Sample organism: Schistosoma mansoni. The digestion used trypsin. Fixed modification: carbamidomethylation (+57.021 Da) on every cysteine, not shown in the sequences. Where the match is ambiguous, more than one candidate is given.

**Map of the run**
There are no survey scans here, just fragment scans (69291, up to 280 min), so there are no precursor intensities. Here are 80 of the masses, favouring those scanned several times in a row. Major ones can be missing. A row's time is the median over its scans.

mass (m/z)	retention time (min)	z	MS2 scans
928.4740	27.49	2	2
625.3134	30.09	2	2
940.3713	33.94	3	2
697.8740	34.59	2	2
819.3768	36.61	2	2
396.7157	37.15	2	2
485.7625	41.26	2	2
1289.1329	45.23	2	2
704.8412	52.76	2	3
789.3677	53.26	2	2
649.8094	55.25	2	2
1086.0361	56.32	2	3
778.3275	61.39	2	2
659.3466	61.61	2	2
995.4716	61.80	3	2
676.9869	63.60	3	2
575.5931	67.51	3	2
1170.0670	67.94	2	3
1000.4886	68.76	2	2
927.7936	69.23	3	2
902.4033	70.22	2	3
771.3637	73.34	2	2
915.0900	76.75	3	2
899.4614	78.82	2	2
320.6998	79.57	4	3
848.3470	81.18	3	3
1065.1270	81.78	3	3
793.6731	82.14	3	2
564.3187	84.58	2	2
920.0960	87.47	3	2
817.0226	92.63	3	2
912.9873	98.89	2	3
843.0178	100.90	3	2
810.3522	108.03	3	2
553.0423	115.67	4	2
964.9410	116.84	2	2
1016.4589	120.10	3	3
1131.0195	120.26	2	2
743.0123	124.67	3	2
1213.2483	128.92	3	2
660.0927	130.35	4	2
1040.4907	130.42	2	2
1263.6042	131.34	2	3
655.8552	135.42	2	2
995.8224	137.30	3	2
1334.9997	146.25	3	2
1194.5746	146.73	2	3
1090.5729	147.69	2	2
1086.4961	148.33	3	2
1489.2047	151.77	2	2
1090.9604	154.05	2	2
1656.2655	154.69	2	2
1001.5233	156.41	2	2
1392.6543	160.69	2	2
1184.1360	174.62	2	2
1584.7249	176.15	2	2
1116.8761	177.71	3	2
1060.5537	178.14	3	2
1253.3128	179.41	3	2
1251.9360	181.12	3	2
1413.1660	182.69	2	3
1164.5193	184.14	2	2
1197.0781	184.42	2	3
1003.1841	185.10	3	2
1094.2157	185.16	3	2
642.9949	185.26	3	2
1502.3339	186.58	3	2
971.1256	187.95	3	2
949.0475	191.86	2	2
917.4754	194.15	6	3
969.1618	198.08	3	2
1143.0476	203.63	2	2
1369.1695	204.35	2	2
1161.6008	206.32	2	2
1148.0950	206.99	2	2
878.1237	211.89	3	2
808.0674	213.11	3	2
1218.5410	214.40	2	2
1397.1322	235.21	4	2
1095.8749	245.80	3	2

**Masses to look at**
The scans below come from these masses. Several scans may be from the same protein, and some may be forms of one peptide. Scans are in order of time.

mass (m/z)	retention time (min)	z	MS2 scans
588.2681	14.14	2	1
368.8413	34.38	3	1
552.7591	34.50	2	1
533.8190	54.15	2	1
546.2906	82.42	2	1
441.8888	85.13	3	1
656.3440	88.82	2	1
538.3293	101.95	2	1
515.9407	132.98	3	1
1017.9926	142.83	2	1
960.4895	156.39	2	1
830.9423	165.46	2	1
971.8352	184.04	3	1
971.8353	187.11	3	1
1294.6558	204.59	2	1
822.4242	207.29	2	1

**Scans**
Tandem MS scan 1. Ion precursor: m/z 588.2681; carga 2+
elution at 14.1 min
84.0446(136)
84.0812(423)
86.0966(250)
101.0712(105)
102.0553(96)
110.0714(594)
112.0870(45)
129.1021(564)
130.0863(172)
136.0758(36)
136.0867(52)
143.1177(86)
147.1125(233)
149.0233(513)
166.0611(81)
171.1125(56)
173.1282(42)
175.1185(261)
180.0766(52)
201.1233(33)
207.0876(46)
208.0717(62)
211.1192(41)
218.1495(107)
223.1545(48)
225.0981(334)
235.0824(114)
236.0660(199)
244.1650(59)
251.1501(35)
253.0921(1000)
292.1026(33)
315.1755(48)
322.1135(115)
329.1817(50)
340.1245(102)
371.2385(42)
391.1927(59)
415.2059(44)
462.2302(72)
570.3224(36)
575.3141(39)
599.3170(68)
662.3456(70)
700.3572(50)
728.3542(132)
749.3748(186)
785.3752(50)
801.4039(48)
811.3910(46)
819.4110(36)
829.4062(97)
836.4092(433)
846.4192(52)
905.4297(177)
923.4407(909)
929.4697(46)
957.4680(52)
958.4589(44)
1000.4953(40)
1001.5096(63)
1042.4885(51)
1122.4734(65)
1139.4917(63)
Leading candidate: DHSSSSLASER (confidence 99%)
Source protein: Thimet oligopeptidase (M03 family) (G4LW91)
Assigned peaks:
b2+	253.0921
y9+	923.4407
Imm-H	110.0714
y8+	836.4092
a2+	225.0981
y1+	175.1185
Imm-L/I	86.0966
y7+	749.3748
y9-H2O+	905.4297
Imm-E-H2O	84.0446
b3-H2O+	322.1135
b2-H2O+	235.0824
b3+	340.1245
Imm-E	102.0553
y4+	462.2302
y6+	662.3456
y3+	391.1927
y10-H2O+	1042.4885
Imm-R-NH3	112.0870
int. SL-CO	173.1282
y5+	575.3141
int. SL	201.1233

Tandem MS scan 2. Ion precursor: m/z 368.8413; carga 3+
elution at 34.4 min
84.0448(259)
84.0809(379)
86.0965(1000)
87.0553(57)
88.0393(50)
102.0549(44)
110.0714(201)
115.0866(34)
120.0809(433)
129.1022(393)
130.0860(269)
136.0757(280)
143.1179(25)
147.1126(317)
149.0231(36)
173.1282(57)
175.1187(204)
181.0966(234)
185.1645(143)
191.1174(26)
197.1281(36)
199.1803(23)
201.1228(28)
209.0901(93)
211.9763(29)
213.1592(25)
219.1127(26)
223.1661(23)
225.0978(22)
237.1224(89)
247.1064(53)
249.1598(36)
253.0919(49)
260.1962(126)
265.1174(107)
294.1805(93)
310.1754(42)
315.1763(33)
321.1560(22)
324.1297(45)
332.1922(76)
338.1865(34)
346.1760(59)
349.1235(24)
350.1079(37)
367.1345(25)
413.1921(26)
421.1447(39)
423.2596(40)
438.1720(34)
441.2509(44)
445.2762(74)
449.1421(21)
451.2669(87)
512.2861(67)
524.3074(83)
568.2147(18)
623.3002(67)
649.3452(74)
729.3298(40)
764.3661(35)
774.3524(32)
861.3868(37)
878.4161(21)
Leading candidate: EPNDHAFFK (confidence 99%)
Source protein: Thimet oligopeptidase (M03 family) (G4LW91)
Assigned peaks:
Imm-F	120.0809
y1-H2O+	129.1022
Imm-K-NH3	84.0809
y1+	147.1126
y1-NH3+	130.0860
Imm-E-H2O	84.0448
Imm-H	110.0714
y2+	294.1805
b2-H2O+	209.0901
y5+	649.3452
y4+	512.2861
Imm-N	87.0553
Imm-D	88.0393
int. DHA	324.1297
a1+	102.0549
y3+	441.2509
y7-NH3+	861.3868
y6+	764.3661
int. NDHA	438.1720
int. NDH	367.1345
y7+	878.4161

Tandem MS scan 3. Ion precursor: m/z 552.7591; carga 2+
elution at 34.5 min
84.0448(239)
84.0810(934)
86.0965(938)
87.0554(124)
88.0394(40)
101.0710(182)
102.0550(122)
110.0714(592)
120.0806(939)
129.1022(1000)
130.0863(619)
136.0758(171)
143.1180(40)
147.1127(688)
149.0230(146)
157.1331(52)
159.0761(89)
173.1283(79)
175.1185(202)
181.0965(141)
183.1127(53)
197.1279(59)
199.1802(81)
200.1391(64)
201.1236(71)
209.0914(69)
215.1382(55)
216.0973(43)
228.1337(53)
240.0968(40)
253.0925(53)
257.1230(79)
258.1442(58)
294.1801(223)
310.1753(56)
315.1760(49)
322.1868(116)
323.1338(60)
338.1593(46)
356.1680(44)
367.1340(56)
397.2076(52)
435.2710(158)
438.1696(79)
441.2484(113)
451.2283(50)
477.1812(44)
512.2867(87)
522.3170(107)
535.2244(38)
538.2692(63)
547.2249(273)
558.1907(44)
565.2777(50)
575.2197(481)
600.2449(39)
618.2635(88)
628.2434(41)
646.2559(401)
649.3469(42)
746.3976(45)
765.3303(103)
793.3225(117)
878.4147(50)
Same neutral mass as scan 2, at another charge and at about the same time. Shared peaks include that scan's y1+, y2+, y3+, y4+, y5+ and y7+.
Leading candidate: EPNDHAFFK (confidence 99%)
Source protein: Thimet oligopeptidase (M03 family) (G4LW91)
Assigned peaks:
y1-H2O+	129.1022
Imm-F	120.0806
Imm-K-NH3	84.0810
y1+	147.1127
y1-NH3+	130.0863
Imm-H	110.0714
b5-H2O+	575.2197
b6-H2O+	646.2559
Imm-E-H2O	84.0448
y2+	294.1801
Imm-N	87.0554
a1+	102.0550
b7-H2O+	793.3225
y3+	441.2484
y4+	512.2867
int. NDHA	438.1696
b2-H2O+	209.0914
b3-H2O+	323.1338
int. NDH	367.1340
int. DH	253.0925
y7+	878.4147
y5+	649.3469
Imm-D	88.0394
int. PNDHA	535.2244

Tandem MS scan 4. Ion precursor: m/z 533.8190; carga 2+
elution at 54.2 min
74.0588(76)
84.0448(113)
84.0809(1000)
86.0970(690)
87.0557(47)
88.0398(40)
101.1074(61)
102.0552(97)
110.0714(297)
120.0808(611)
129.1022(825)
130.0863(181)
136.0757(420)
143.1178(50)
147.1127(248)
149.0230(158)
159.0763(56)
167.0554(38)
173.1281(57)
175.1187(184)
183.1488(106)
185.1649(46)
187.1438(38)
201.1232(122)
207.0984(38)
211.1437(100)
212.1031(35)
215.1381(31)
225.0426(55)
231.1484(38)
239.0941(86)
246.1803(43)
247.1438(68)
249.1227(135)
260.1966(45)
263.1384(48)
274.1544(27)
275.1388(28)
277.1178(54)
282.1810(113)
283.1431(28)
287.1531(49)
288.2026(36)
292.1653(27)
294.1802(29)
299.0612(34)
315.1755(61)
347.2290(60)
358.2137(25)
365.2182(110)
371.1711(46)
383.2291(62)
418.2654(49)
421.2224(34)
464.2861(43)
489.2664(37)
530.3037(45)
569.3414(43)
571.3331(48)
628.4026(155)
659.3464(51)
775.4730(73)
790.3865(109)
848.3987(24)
Leading candidate: KYFPLATVK (confidence 99%)
Source protein: Thimet oligopeptidase (M03 family) (G4LW91)
Assigned peaks:
Imm-K-NH3	84.0809
y1-H2O+	129.1022
Imm-L/I	86.0970
Imm-F	120.0808
Imm-Y	136.0757
y1+	147.1127
y1-NH3+	130.0863
y6+	628.4026
y4-NH3++	201.1232
int. PLA	282.1810
Imm-T	74.0588
y7+	775.4730
int. PLAT	383.2291
a1+	101.1074
y3+	347.2290
y4+	418.2654
y2+	246.1803
b3-H2O+	421.2224
b2-NH3+	275.1388
b2-H2O+	274.1544
b2+	292.1653
int. FPL	358.2137

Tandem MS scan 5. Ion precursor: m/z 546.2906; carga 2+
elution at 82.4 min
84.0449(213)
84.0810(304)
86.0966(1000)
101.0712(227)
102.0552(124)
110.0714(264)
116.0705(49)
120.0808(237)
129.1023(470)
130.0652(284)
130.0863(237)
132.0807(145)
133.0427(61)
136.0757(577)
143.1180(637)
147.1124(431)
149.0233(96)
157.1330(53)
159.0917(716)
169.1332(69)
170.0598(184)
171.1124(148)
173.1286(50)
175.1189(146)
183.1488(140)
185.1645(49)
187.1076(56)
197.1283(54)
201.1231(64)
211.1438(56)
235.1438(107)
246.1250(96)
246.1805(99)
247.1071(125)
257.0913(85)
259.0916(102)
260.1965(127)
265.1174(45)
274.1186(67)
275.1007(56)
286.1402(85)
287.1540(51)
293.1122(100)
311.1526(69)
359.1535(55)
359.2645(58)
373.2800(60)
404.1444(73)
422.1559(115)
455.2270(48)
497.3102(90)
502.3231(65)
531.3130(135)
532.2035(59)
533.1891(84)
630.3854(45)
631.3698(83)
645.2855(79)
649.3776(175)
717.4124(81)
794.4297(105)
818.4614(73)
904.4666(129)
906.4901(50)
Leading candidate: WSTSVGDIVK (confidence 99%)
Source protein: Thimet oligopeptidase (M03 family) (G4LW91)
Assigned peaks:
Imm-L/I	86.0966
Imm-W	159.0917
y1-H2O+	129.1023
y1+	147.1124
Imm-K-NH3	84.0810
y1-NH3+	130.0863
y5+	531.3130
y2+	246.1805
a2+	246.1250
int. GDI	286.1402
y7+	717.4124
y8+	818.4614
b2+	274.1186
y3+	359.2645
int. SVGD	359.1535
y6+	630.3854

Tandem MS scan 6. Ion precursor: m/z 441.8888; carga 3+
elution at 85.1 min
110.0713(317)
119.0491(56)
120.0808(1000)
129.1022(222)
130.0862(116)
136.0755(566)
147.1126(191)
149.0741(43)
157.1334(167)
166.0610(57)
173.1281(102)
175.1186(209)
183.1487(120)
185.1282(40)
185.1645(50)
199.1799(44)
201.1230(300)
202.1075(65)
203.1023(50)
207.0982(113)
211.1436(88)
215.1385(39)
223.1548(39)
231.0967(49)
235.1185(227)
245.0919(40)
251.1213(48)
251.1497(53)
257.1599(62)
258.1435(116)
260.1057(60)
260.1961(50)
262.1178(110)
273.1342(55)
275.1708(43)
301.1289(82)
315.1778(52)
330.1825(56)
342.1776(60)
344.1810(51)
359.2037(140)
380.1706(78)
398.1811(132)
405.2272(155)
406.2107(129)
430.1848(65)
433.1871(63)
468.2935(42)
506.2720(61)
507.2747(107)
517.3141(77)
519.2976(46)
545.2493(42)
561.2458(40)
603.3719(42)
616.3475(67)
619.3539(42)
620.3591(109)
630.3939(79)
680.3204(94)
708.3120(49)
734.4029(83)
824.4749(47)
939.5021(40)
Leading candidate: YPHYFPIMQK (confidence 99%)
Source protein: Thimet oligopeptidase (M03 family) (G4LW91)
Assigned peaks:
Imm-F	120.0808
Imm-Y	136.0755
Imm-H	110.0713
int. PH	235.1185
y1-H2O+	129.1022
y1+	147.1126
b3+	398.1811
y3+	406.2107
int. PI-CO	183.1487
y2-NH3+	258.1435
y1-NH3+	130.0862
a5+	680.3204
int. PI	211.1436
int. HY	301.1289
b3-H2O+	380.1706
y5+	616.3475
y2-H2O+	257.1599
int. MQ	260.1057
int. HY-CO	273.1342
b5+	708.3120
y4+	519.2976
y2+	275.1708
int. PHYF	545.2493
b4+	561.2458

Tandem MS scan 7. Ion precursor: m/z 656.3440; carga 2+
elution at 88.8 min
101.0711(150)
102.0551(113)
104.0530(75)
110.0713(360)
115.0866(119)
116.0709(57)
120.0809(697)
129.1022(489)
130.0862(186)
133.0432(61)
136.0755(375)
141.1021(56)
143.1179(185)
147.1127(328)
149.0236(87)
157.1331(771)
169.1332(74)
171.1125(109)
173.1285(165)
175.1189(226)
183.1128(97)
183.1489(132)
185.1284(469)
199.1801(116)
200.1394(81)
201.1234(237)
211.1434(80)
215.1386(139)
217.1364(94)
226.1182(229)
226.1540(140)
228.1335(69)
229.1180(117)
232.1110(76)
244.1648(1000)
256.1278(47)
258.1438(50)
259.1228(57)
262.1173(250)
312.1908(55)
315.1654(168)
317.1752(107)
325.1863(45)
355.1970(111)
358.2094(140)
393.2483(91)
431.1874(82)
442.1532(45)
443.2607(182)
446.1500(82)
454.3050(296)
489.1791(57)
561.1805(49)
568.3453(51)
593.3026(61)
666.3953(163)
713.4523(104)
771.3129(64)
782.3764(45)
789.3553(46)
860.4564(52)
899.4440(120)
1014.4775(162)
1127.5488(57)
Leading candidate: ALLDTNDDPIPK (confidence 99%)
Source protein: Thimet oligopeptidase (M03 family) (G4LW91)
Assigned peaks:
y2+	244.1648
a2+	157.1331
y1-H2O+	129.1022
b2+	185.1284
y1+	147.1127
y4+	454.3050
y1-NH3+	130.0862
y9+	1014.4775
y2-H2O+	226.1540
y8+	899.4440
int. DTND	446.1500
y10+	1127.5488
int. NDDP	442.1532

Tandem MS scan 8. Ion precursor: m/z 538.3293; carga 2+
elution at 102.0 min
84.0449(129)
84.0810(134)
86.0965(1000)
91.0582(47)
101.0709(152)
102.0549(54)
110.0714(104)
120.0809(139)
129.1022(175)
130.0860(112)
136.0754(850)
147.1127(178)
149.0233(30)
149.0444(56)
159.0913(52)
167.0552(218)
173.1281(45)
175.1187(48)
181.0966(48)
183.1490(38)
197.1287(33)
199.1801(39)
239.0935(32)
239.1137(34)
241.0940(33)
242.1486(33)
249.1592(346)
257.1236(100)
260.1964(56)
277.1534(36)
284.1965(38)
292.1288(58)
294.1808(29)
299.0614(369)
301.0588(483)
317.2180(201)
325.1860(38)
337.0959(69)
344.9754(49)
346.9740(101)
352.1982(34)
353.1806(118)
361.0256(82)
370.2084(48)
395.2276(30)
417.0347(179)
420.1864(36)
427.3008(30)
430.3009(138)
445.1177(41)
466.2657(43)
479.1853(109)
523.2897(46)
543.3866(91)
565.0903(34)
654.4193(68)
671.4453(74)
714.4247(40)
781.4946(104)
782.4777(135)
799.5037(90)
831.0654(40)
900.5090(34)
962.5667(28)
Leading candidate: LYQQLLGLK (confidence 99%)
Source protein: Thimet oligopeptidase (M03 family) (G4LW91)
Assigned peaks:
Imm-L/I	86.0965
Imm-Y	136.0754
a2+	249.1592
y3+	317.2180
y1+	147.1127
y1-H2O+	129.1022
Imm-Q	101.0709
y4+	430.3009
y7-NH3+	782.4777
Imm-K-NH3	84.0810
Imm-Q-NH3	84.0449
y1-NH3+	130.0860
int. QQ	257.1236
y5+	543.3866
y7+	799.5037
y6+	671.4453
y6-NH3+	654.4193
int. YQ	292.1288
y2+	260.1964
int. QQL	370.2084
int. LLG	284.1965
b2+	277.1534
int. YQQ	420.1864
int. QL	242.1486
y8+	962.5667

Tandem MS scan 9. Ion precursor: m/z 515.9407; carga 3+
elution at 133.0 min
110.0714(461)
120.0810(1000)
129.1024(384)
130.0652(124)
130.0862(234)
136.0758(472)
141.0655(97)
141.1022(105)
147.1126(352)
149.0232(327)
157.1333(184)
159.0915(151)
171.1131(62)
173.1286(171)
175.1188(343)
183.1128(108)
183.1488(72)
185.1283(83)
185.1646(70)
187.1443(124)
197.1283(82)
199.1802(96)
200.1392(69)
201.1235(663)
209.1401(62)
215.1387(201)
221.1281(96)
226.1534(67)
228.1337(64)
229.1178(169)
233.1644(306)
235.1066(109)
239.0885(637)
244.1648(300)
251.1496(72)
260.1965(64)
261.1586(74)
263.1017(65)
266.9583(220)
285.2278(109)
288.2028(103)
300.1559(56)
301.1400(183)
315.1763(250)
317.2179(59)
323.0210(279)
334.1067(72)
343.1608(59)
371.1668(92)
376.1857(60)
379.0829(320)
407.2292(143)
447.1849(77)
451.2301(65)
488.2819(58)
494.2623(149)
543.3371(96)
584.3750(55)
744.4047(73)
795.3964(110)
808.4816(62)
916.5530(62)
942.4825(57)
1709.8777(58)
Leading candidate: NAIDFLQHISPYK (confidence 85%); else anything else (confidence 15%)
Source protein: a variant or close relative of Thimet oligopeptidase (M03 family) (G4LW91)
Assigned peaks:
Imm-F	120.0810
Imm-Y	136.0758
Imm-H	110.0714
y1-H2O+	129.1024
y1+	147.1126
y1-NH3+	130.0862
y4+	494.2623
y3+	407.2292
y6+	744.4047
int. IDF	376.1857
int. AID	300.1559

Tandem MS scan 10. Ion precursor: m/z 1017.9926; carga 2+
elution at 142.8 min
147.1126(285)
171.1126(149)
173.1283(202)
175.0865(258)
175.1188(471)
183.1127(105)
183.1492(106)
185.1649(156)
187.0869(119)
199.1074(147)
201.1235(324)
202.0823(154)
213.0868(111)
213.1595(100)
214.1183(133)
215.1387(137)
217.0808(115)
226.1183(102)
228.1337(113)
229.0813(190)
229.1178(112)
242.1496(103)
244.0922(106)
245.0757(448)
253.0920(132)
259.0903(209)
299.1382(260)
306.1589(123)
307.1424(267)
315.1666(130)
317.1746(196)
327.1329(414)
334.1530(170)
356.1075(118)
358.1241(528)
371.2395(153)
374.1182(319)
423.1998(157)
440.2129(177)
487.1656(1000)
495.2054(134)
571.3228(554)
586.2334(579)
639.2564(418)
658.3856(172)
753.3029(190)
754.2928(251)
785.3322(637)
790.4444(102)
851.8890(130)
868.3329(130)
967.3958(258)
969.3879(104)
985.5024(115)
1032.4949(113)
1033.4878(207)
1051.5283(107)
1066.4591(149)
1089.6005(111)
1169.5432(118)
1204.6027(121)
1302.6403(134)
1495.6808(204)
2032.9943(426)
Leading candidate: YYIVMCDEGLSSTVLQR with an M+1 precursor (confidence 75%); else anything else (confidence 25%)
Source protein: Protein farnesyltransferase/geranylgeranyltransferase type-1 subunit alpha (A0A5K4F241), if the peptide is right
Assigned peaks:
y1+	175.1188
b2+	327.1329
a2+	299.1382
y13+	1495.6808
b3+	440.2129
y11+	1204.6027
y10+	1089.6005
y7+	790.4444

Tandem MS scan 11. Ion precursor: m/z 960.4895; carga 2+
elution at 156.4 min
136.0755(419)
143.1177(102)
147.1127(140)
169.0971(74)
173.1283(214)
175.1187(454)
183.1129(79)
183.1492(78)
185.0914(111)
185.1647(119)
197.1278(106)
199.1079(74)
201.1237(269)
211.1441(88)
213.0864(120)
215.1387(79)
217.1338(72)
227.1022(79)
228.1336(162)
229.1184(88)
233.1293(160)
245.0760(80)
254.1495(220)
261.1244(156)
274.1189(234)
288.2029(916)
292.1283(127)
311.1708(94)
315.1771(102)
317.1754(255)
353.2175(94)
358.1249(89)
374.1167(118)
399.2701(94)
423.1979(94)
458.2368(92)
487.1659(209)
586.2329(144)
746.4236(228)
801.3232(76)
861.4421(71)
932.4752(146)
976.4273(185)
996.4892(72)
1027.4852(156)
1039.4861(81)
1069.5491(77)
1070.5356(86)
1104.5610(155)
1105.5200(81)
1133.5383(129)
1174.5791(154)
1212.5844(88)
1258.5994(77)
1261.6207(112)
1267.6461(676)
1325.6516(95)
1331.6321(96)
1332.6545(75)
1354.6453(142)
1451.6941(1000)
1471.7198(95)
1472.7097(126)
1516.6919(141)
Leading candidate: ASILGFPTHADFM[+15.9949]LDLR (confidence 90%)
Source protein: Thimet oligopeptidase (M03 family) (G4LW91)
Assigned peaks:
y2+	288.2029
y11-CH4SO+	1267.6461
y1+	175.1187
y6-CH4SO+	746.4236
b3-H2O+	254.1495
y9+	1133.5383
y11+	1331.6321
y8+	996.4892
y7-CH4SO+	861.4421

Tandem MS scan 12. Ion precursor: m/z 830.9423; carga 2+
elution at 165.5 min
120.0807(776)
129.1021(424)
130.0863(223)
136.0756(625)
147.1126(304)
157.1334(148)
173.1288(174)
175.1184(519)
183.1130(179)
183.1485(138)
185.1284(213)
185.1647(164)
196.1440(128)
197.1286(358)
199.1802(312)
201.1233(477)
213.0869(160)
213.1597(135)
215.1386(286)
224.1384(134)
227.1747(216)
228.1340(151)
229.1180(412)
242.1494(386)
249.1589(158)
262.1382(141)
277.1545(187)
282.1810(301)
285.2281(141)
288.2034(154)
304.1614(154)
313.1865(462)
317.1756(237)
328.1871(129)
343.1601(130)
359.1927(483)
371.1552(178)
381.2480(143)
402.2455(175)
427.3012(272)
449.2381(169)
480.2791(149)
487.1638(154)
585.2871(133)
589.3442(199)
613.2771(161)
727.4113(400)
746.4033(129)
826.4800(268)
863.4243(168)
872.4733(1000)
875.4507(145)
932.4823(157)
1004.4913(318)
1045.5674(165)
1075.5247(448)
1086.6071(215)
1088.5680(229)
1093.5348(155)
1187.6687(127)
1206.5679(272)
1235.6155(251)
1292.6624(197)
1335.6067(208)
Leading candidate: QLAIAAMVANFTAPDK (confidence 99%)
Source protein: Thimet oligopeptidase (M03 family) (G4LW91)
Assigned peaks:
Imm-F	120.0807
y3+	359.1927
b3+	313.1865
y10-H2O+	1075.5247
y1-H2O+	129.1021
b2+	242.1494
y1+	147.1126
y12+	1235.6155
y1-NH3+	130.0863
y8+	863.4243
y10+	1093.5348
b5-NH3+	480.2791
y2+	262.1382
b2-H2O+	224.1384
Looks chimeric with: EIQGFFDVPIDNLR (2+), giving y1+ 175.1184, y2+ 288.2034, y3+ 402.2455, y6+ 727.4113, y7+ 826.4800, y9+ 1088.5680, y11+ 1292.6624

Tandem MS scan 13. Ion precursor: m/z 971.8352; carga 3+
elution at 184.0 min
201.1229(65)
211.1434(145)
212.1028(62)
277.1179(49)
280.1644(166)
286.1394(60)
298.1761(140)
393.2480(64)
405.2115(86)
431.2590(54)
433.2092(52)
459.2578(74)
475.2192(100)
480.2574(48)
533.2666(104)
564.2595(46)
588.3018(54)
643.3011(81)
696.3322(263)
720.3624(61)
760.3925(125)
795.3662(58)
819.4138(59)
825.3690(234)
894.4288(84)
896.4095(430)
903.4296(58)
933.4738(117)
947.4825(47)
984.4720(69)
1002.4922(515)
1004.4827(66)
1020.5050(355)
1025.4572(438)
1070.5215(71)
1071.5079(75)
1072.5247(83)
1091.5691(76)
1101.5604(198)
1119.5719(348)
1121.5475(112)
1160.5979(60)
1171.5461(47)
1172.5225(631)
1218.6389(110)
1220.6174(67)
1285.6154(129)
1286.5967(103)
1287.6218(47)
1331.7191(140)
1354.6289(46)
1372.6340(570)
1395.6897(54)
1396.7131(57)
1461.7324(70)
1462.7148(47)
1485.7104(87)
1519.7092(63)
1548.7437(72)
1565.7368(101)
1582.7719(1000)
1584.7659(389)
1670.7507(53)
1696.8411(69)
Leading candidate: VGSSKPTFESVVLPISLFEAEYQTER (confidence 99%)
Source protein: Thimet oligopeptidase (M03 family) (G4LW91)
Assigned peaks:
y13+	1582.7719
y9+	1172.5225
y11+	1372.6340
b10-H2O+	1002.4922
y8+	1025.4572
y7+	896.4095
b10+	1020.5050
b11+	1119.5719
y5+	696.3322
y6+	825.3690
b11-H2O+	1101.5604
int. PIS-H2O	280.1644
int. LP	211.1434
b13+	1331.7191
int. PIS	298.1761
y10+	1285.6154
b9+	933.4738
b12+	1218.6389
y4+	533.2666
y13-NH3+	1565.7368
int. PTFE	475.2192
y12+	1485.7104
y3+	405.2115
y10++	643.3011
a11+	1091.5691
b5+	459.2578
int. IS	201.1229
a5+	431.2590
int. FE	277.1179
y11-H2O+	1354.6289

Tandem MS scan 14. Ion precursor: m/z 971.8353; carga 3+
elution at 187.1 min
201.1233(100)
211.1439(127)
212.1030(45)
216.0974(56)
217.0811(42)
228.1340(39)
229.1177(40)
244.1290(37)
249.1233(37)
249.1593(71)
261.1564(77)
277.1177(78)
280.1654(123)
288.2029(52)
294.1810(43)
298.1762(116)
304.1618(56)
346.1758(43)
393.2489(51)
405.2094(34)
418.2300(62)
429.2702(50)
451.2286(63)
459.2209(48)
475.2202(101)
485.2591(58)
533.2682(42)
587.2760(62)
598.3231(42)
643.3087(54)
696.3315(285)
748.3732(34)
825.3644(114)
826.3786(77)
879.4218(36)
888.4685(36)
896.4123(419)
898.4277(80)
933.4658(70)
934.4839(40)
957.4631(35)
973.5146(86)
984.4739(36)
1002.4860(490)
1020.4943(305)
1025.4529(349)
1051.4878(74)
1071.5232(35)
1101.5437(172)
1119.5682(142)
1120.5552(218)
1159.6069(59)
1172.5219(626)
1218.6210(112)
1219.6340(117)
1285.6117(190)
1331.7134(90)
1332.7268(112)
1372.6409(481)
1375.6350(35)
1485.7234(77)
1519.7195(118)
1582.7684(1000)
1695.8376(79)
The same precursor as scan 13, but 3 min later. Shared peaks include scan 13's y7+, y8+, y9+, y10+, y10++, y11+, y12+ and y13+.
Leading candidate: VGSSKPTFESVVLPISLFEAEYQTER (confidence 99%)
Source protein: Thimet oligopeptidase (M03 family) (G4LW91)
Assigned peaks:
y13+	1582.7684
y9+	1172.5219
b10-H2O+	1002.4860
y11+	1372.6409
y7+	896.4123
y8+	1025.4529
b10+	1020.4943
y5+	696.3315
y19-NH3++	1120.5552
y10+	1285.6117
b11+	1119.5682
int. LP	211.1439
int. PIS-H2O	280.1654
int. PIS	298.1762
y6+	825.3644
b13+ M+1	1332.7268
int. PTFE	475.2202
int. IS	201.1233
b13+	1331.7134
int. FE	277.1177
y12+	1485.7234
b9+	933.4658
y2+	304.1618
y10++	643.3087
int. PTF	346.1758
int. ES	217.0811
y4+	533.2682
b3+	244.1290
int. TF	249.1233
y3+	405.2094

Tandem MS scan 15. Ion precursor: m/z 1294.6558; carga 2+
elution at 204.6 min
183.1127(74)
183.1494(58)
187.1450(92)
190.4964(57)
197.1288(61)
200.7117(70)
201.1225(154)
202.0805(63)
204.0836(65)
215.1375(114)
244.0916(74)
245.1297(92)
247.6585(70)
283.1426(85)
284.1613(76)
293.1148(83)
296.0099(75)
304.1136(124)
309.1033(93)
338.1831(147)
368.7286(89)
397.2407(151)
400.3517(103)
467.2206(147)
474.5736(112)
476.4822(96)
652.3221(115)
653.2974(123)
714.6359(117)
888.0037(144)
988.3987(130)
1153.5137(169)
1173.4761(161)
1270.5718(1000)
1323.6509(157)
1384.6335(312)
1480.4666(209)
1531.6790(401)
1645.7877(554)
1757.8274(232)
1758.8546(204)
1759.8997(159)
Leading candidate: TLSLTSDILLFNPANYTAWEYR (confidence 90%)
Source protein: Protein farnesyltransferase/geranylgeranyltransferase type-1 subunit alpha (A0A5K4F241)
Assigned peaks:
y10+	1270.5718
y12+	1531.6790
y14+	1757.8274
b4-H2O+	397.2407
y2+	338.1831
y3+	467.2206
int. TSD	304.1136
y4+	653.2974
b2+	215.1375
a2+	187.1450
b3-H2O+	284.1613
b2-H2O+	197.1288

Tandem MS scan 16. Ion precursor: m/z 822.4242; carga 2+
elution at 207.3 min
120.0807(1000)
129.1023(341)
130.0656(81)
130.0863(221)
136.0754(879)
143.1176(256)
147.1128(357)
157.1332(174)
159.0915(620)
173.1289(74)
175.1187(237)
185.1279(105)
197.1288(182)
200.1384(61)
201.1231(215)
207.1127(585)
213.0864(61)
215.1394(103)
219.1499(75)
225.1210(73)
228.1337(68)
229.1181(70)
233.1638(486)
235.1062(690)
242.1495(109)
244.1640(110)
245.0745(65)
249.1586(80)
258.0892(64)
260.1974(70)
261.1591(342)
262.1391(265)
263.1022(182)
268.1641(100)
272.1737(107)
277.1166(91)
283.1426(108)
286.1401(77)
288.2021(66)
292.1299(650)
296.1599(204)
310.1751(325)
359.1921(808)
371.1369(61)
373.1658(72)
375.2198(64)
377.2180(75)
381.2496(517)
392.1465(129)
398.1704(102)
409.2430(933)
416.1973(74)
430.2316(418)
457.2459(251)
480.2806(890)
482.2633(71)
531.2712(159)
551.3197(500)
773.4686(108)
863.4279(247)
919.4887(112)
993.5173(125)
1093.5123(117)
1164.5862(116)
Relative to scan 12, the neutral mass is about 17.04 Da lighter. The peaks in common include scan 12's y1+, y2+, y3+ and y8+.
Leading candidate: [-17.0265]-QLAIAAMVANFTAPDK (confidence 99%)
Source protein: Thimet oligopeptidase (M03 family) (G4LW91)
Assigned peaks:
Imm-F	120.0807
b4+	409.2430
b5+	480.2806
y3+	359.1921
b2-H2O+	207.1127
a4+	381.2496
b6+	551.3197
y4+	430.2316
y1+	147.1128
y1-H2O+	129.1023
y2+	262.1391
y8+	863.4279
y1-NH3+	130.0863
b3+	296.1599
a2+	197.1288
int. LA-CO	157.1332
y5+	531.2712
y11+	1164.5862
int. LA	185.1279
a3+	268.1641
int. MVAN	416.1973
b2+	225.1210
int. PD	213.0864

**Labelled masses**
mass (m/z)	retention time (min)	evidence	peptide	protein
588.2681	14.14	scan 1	DHSSSSLASER	Thimet oligopeptidase (M03 family) (G4LW91)
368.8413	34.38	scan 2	EPNDHAFFK	Thimet oligopeptidase (M03 family) (G4LW91)
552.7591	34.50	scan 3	EPNDHAFFK	Thimet oligopeptidase (M03 family) (G4LW91)
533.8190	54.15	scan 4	KYFPLATVK	Thimet oligopeptidase (M03 family) (G4LW91)
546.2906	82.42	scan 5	WSTSVGDIVK	Thimet oligopeptidase (M03 family) (G4LW91)
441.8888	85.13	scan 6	YPHYFPIMQK	Thimet oligopeptidase (M03 family) (G4LW91)
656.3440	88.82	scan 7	ALLDTNDDPIPK	Thimet oligopeptidase (M03 family) (G4LW91)
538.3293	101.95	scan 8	LYQQLLGLK	Thimet oligopeptidase (M03 family) (G4LW91)
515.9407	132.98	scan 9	NAIDFLQHISPYK	a variant or close relative of Thimet oligopeptidase (M03 family) (G4LW91)
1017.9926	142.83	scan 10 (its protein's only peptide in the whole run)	YYIVMCDEGLSSTVLQR with an M+1 precursor (uncertain)	Protein farnesyltransferase/geranylgeranyltransferase type-1 subunit alpha (A0A5K4F241), if the peptide is right (rests on one peptide)
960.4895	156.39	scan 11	ASILGFPTHADFM[+15.9949]LDLR	Thimet oligopeptidase (M03 family) (G4LW91)
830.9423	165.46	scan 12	QLAIAAMVANFTAPDK	Thimet oligopeptidase (M03 family) (G4LW91)
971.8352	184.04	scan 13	VGSSKPTFESVVLPISLFEAEYQTER	Thimet oligopeptidase (M03 family) (G4LW91)
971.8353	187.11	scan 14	VGSSKPTFESVVLPISLFEAEYQTER	Thimet oligopeptidase (M03 family) (G4LW91)
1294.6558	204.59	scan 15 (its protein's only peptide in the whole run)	TLSLTSDILLFNPANYTAWEYR	Protein farnesyltransferase/geranylgeranyltransferase type-1 subunit alpha (A0A5K4F241) (rests on one peptide)
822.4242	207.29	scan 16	[-17.0265]-QLAIAAMVANFTAPDK	Thimet oligopeptidase (M03 family) (G4LW91)

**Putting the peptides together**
- Scans 1, 2, 3, 4, 5, 6, 7, 8, 9, 11, 12, 13, 14 and 16: 11 peptides of Thimet oligopeptidase (M03 family) (G4LW91) or of its close relatives.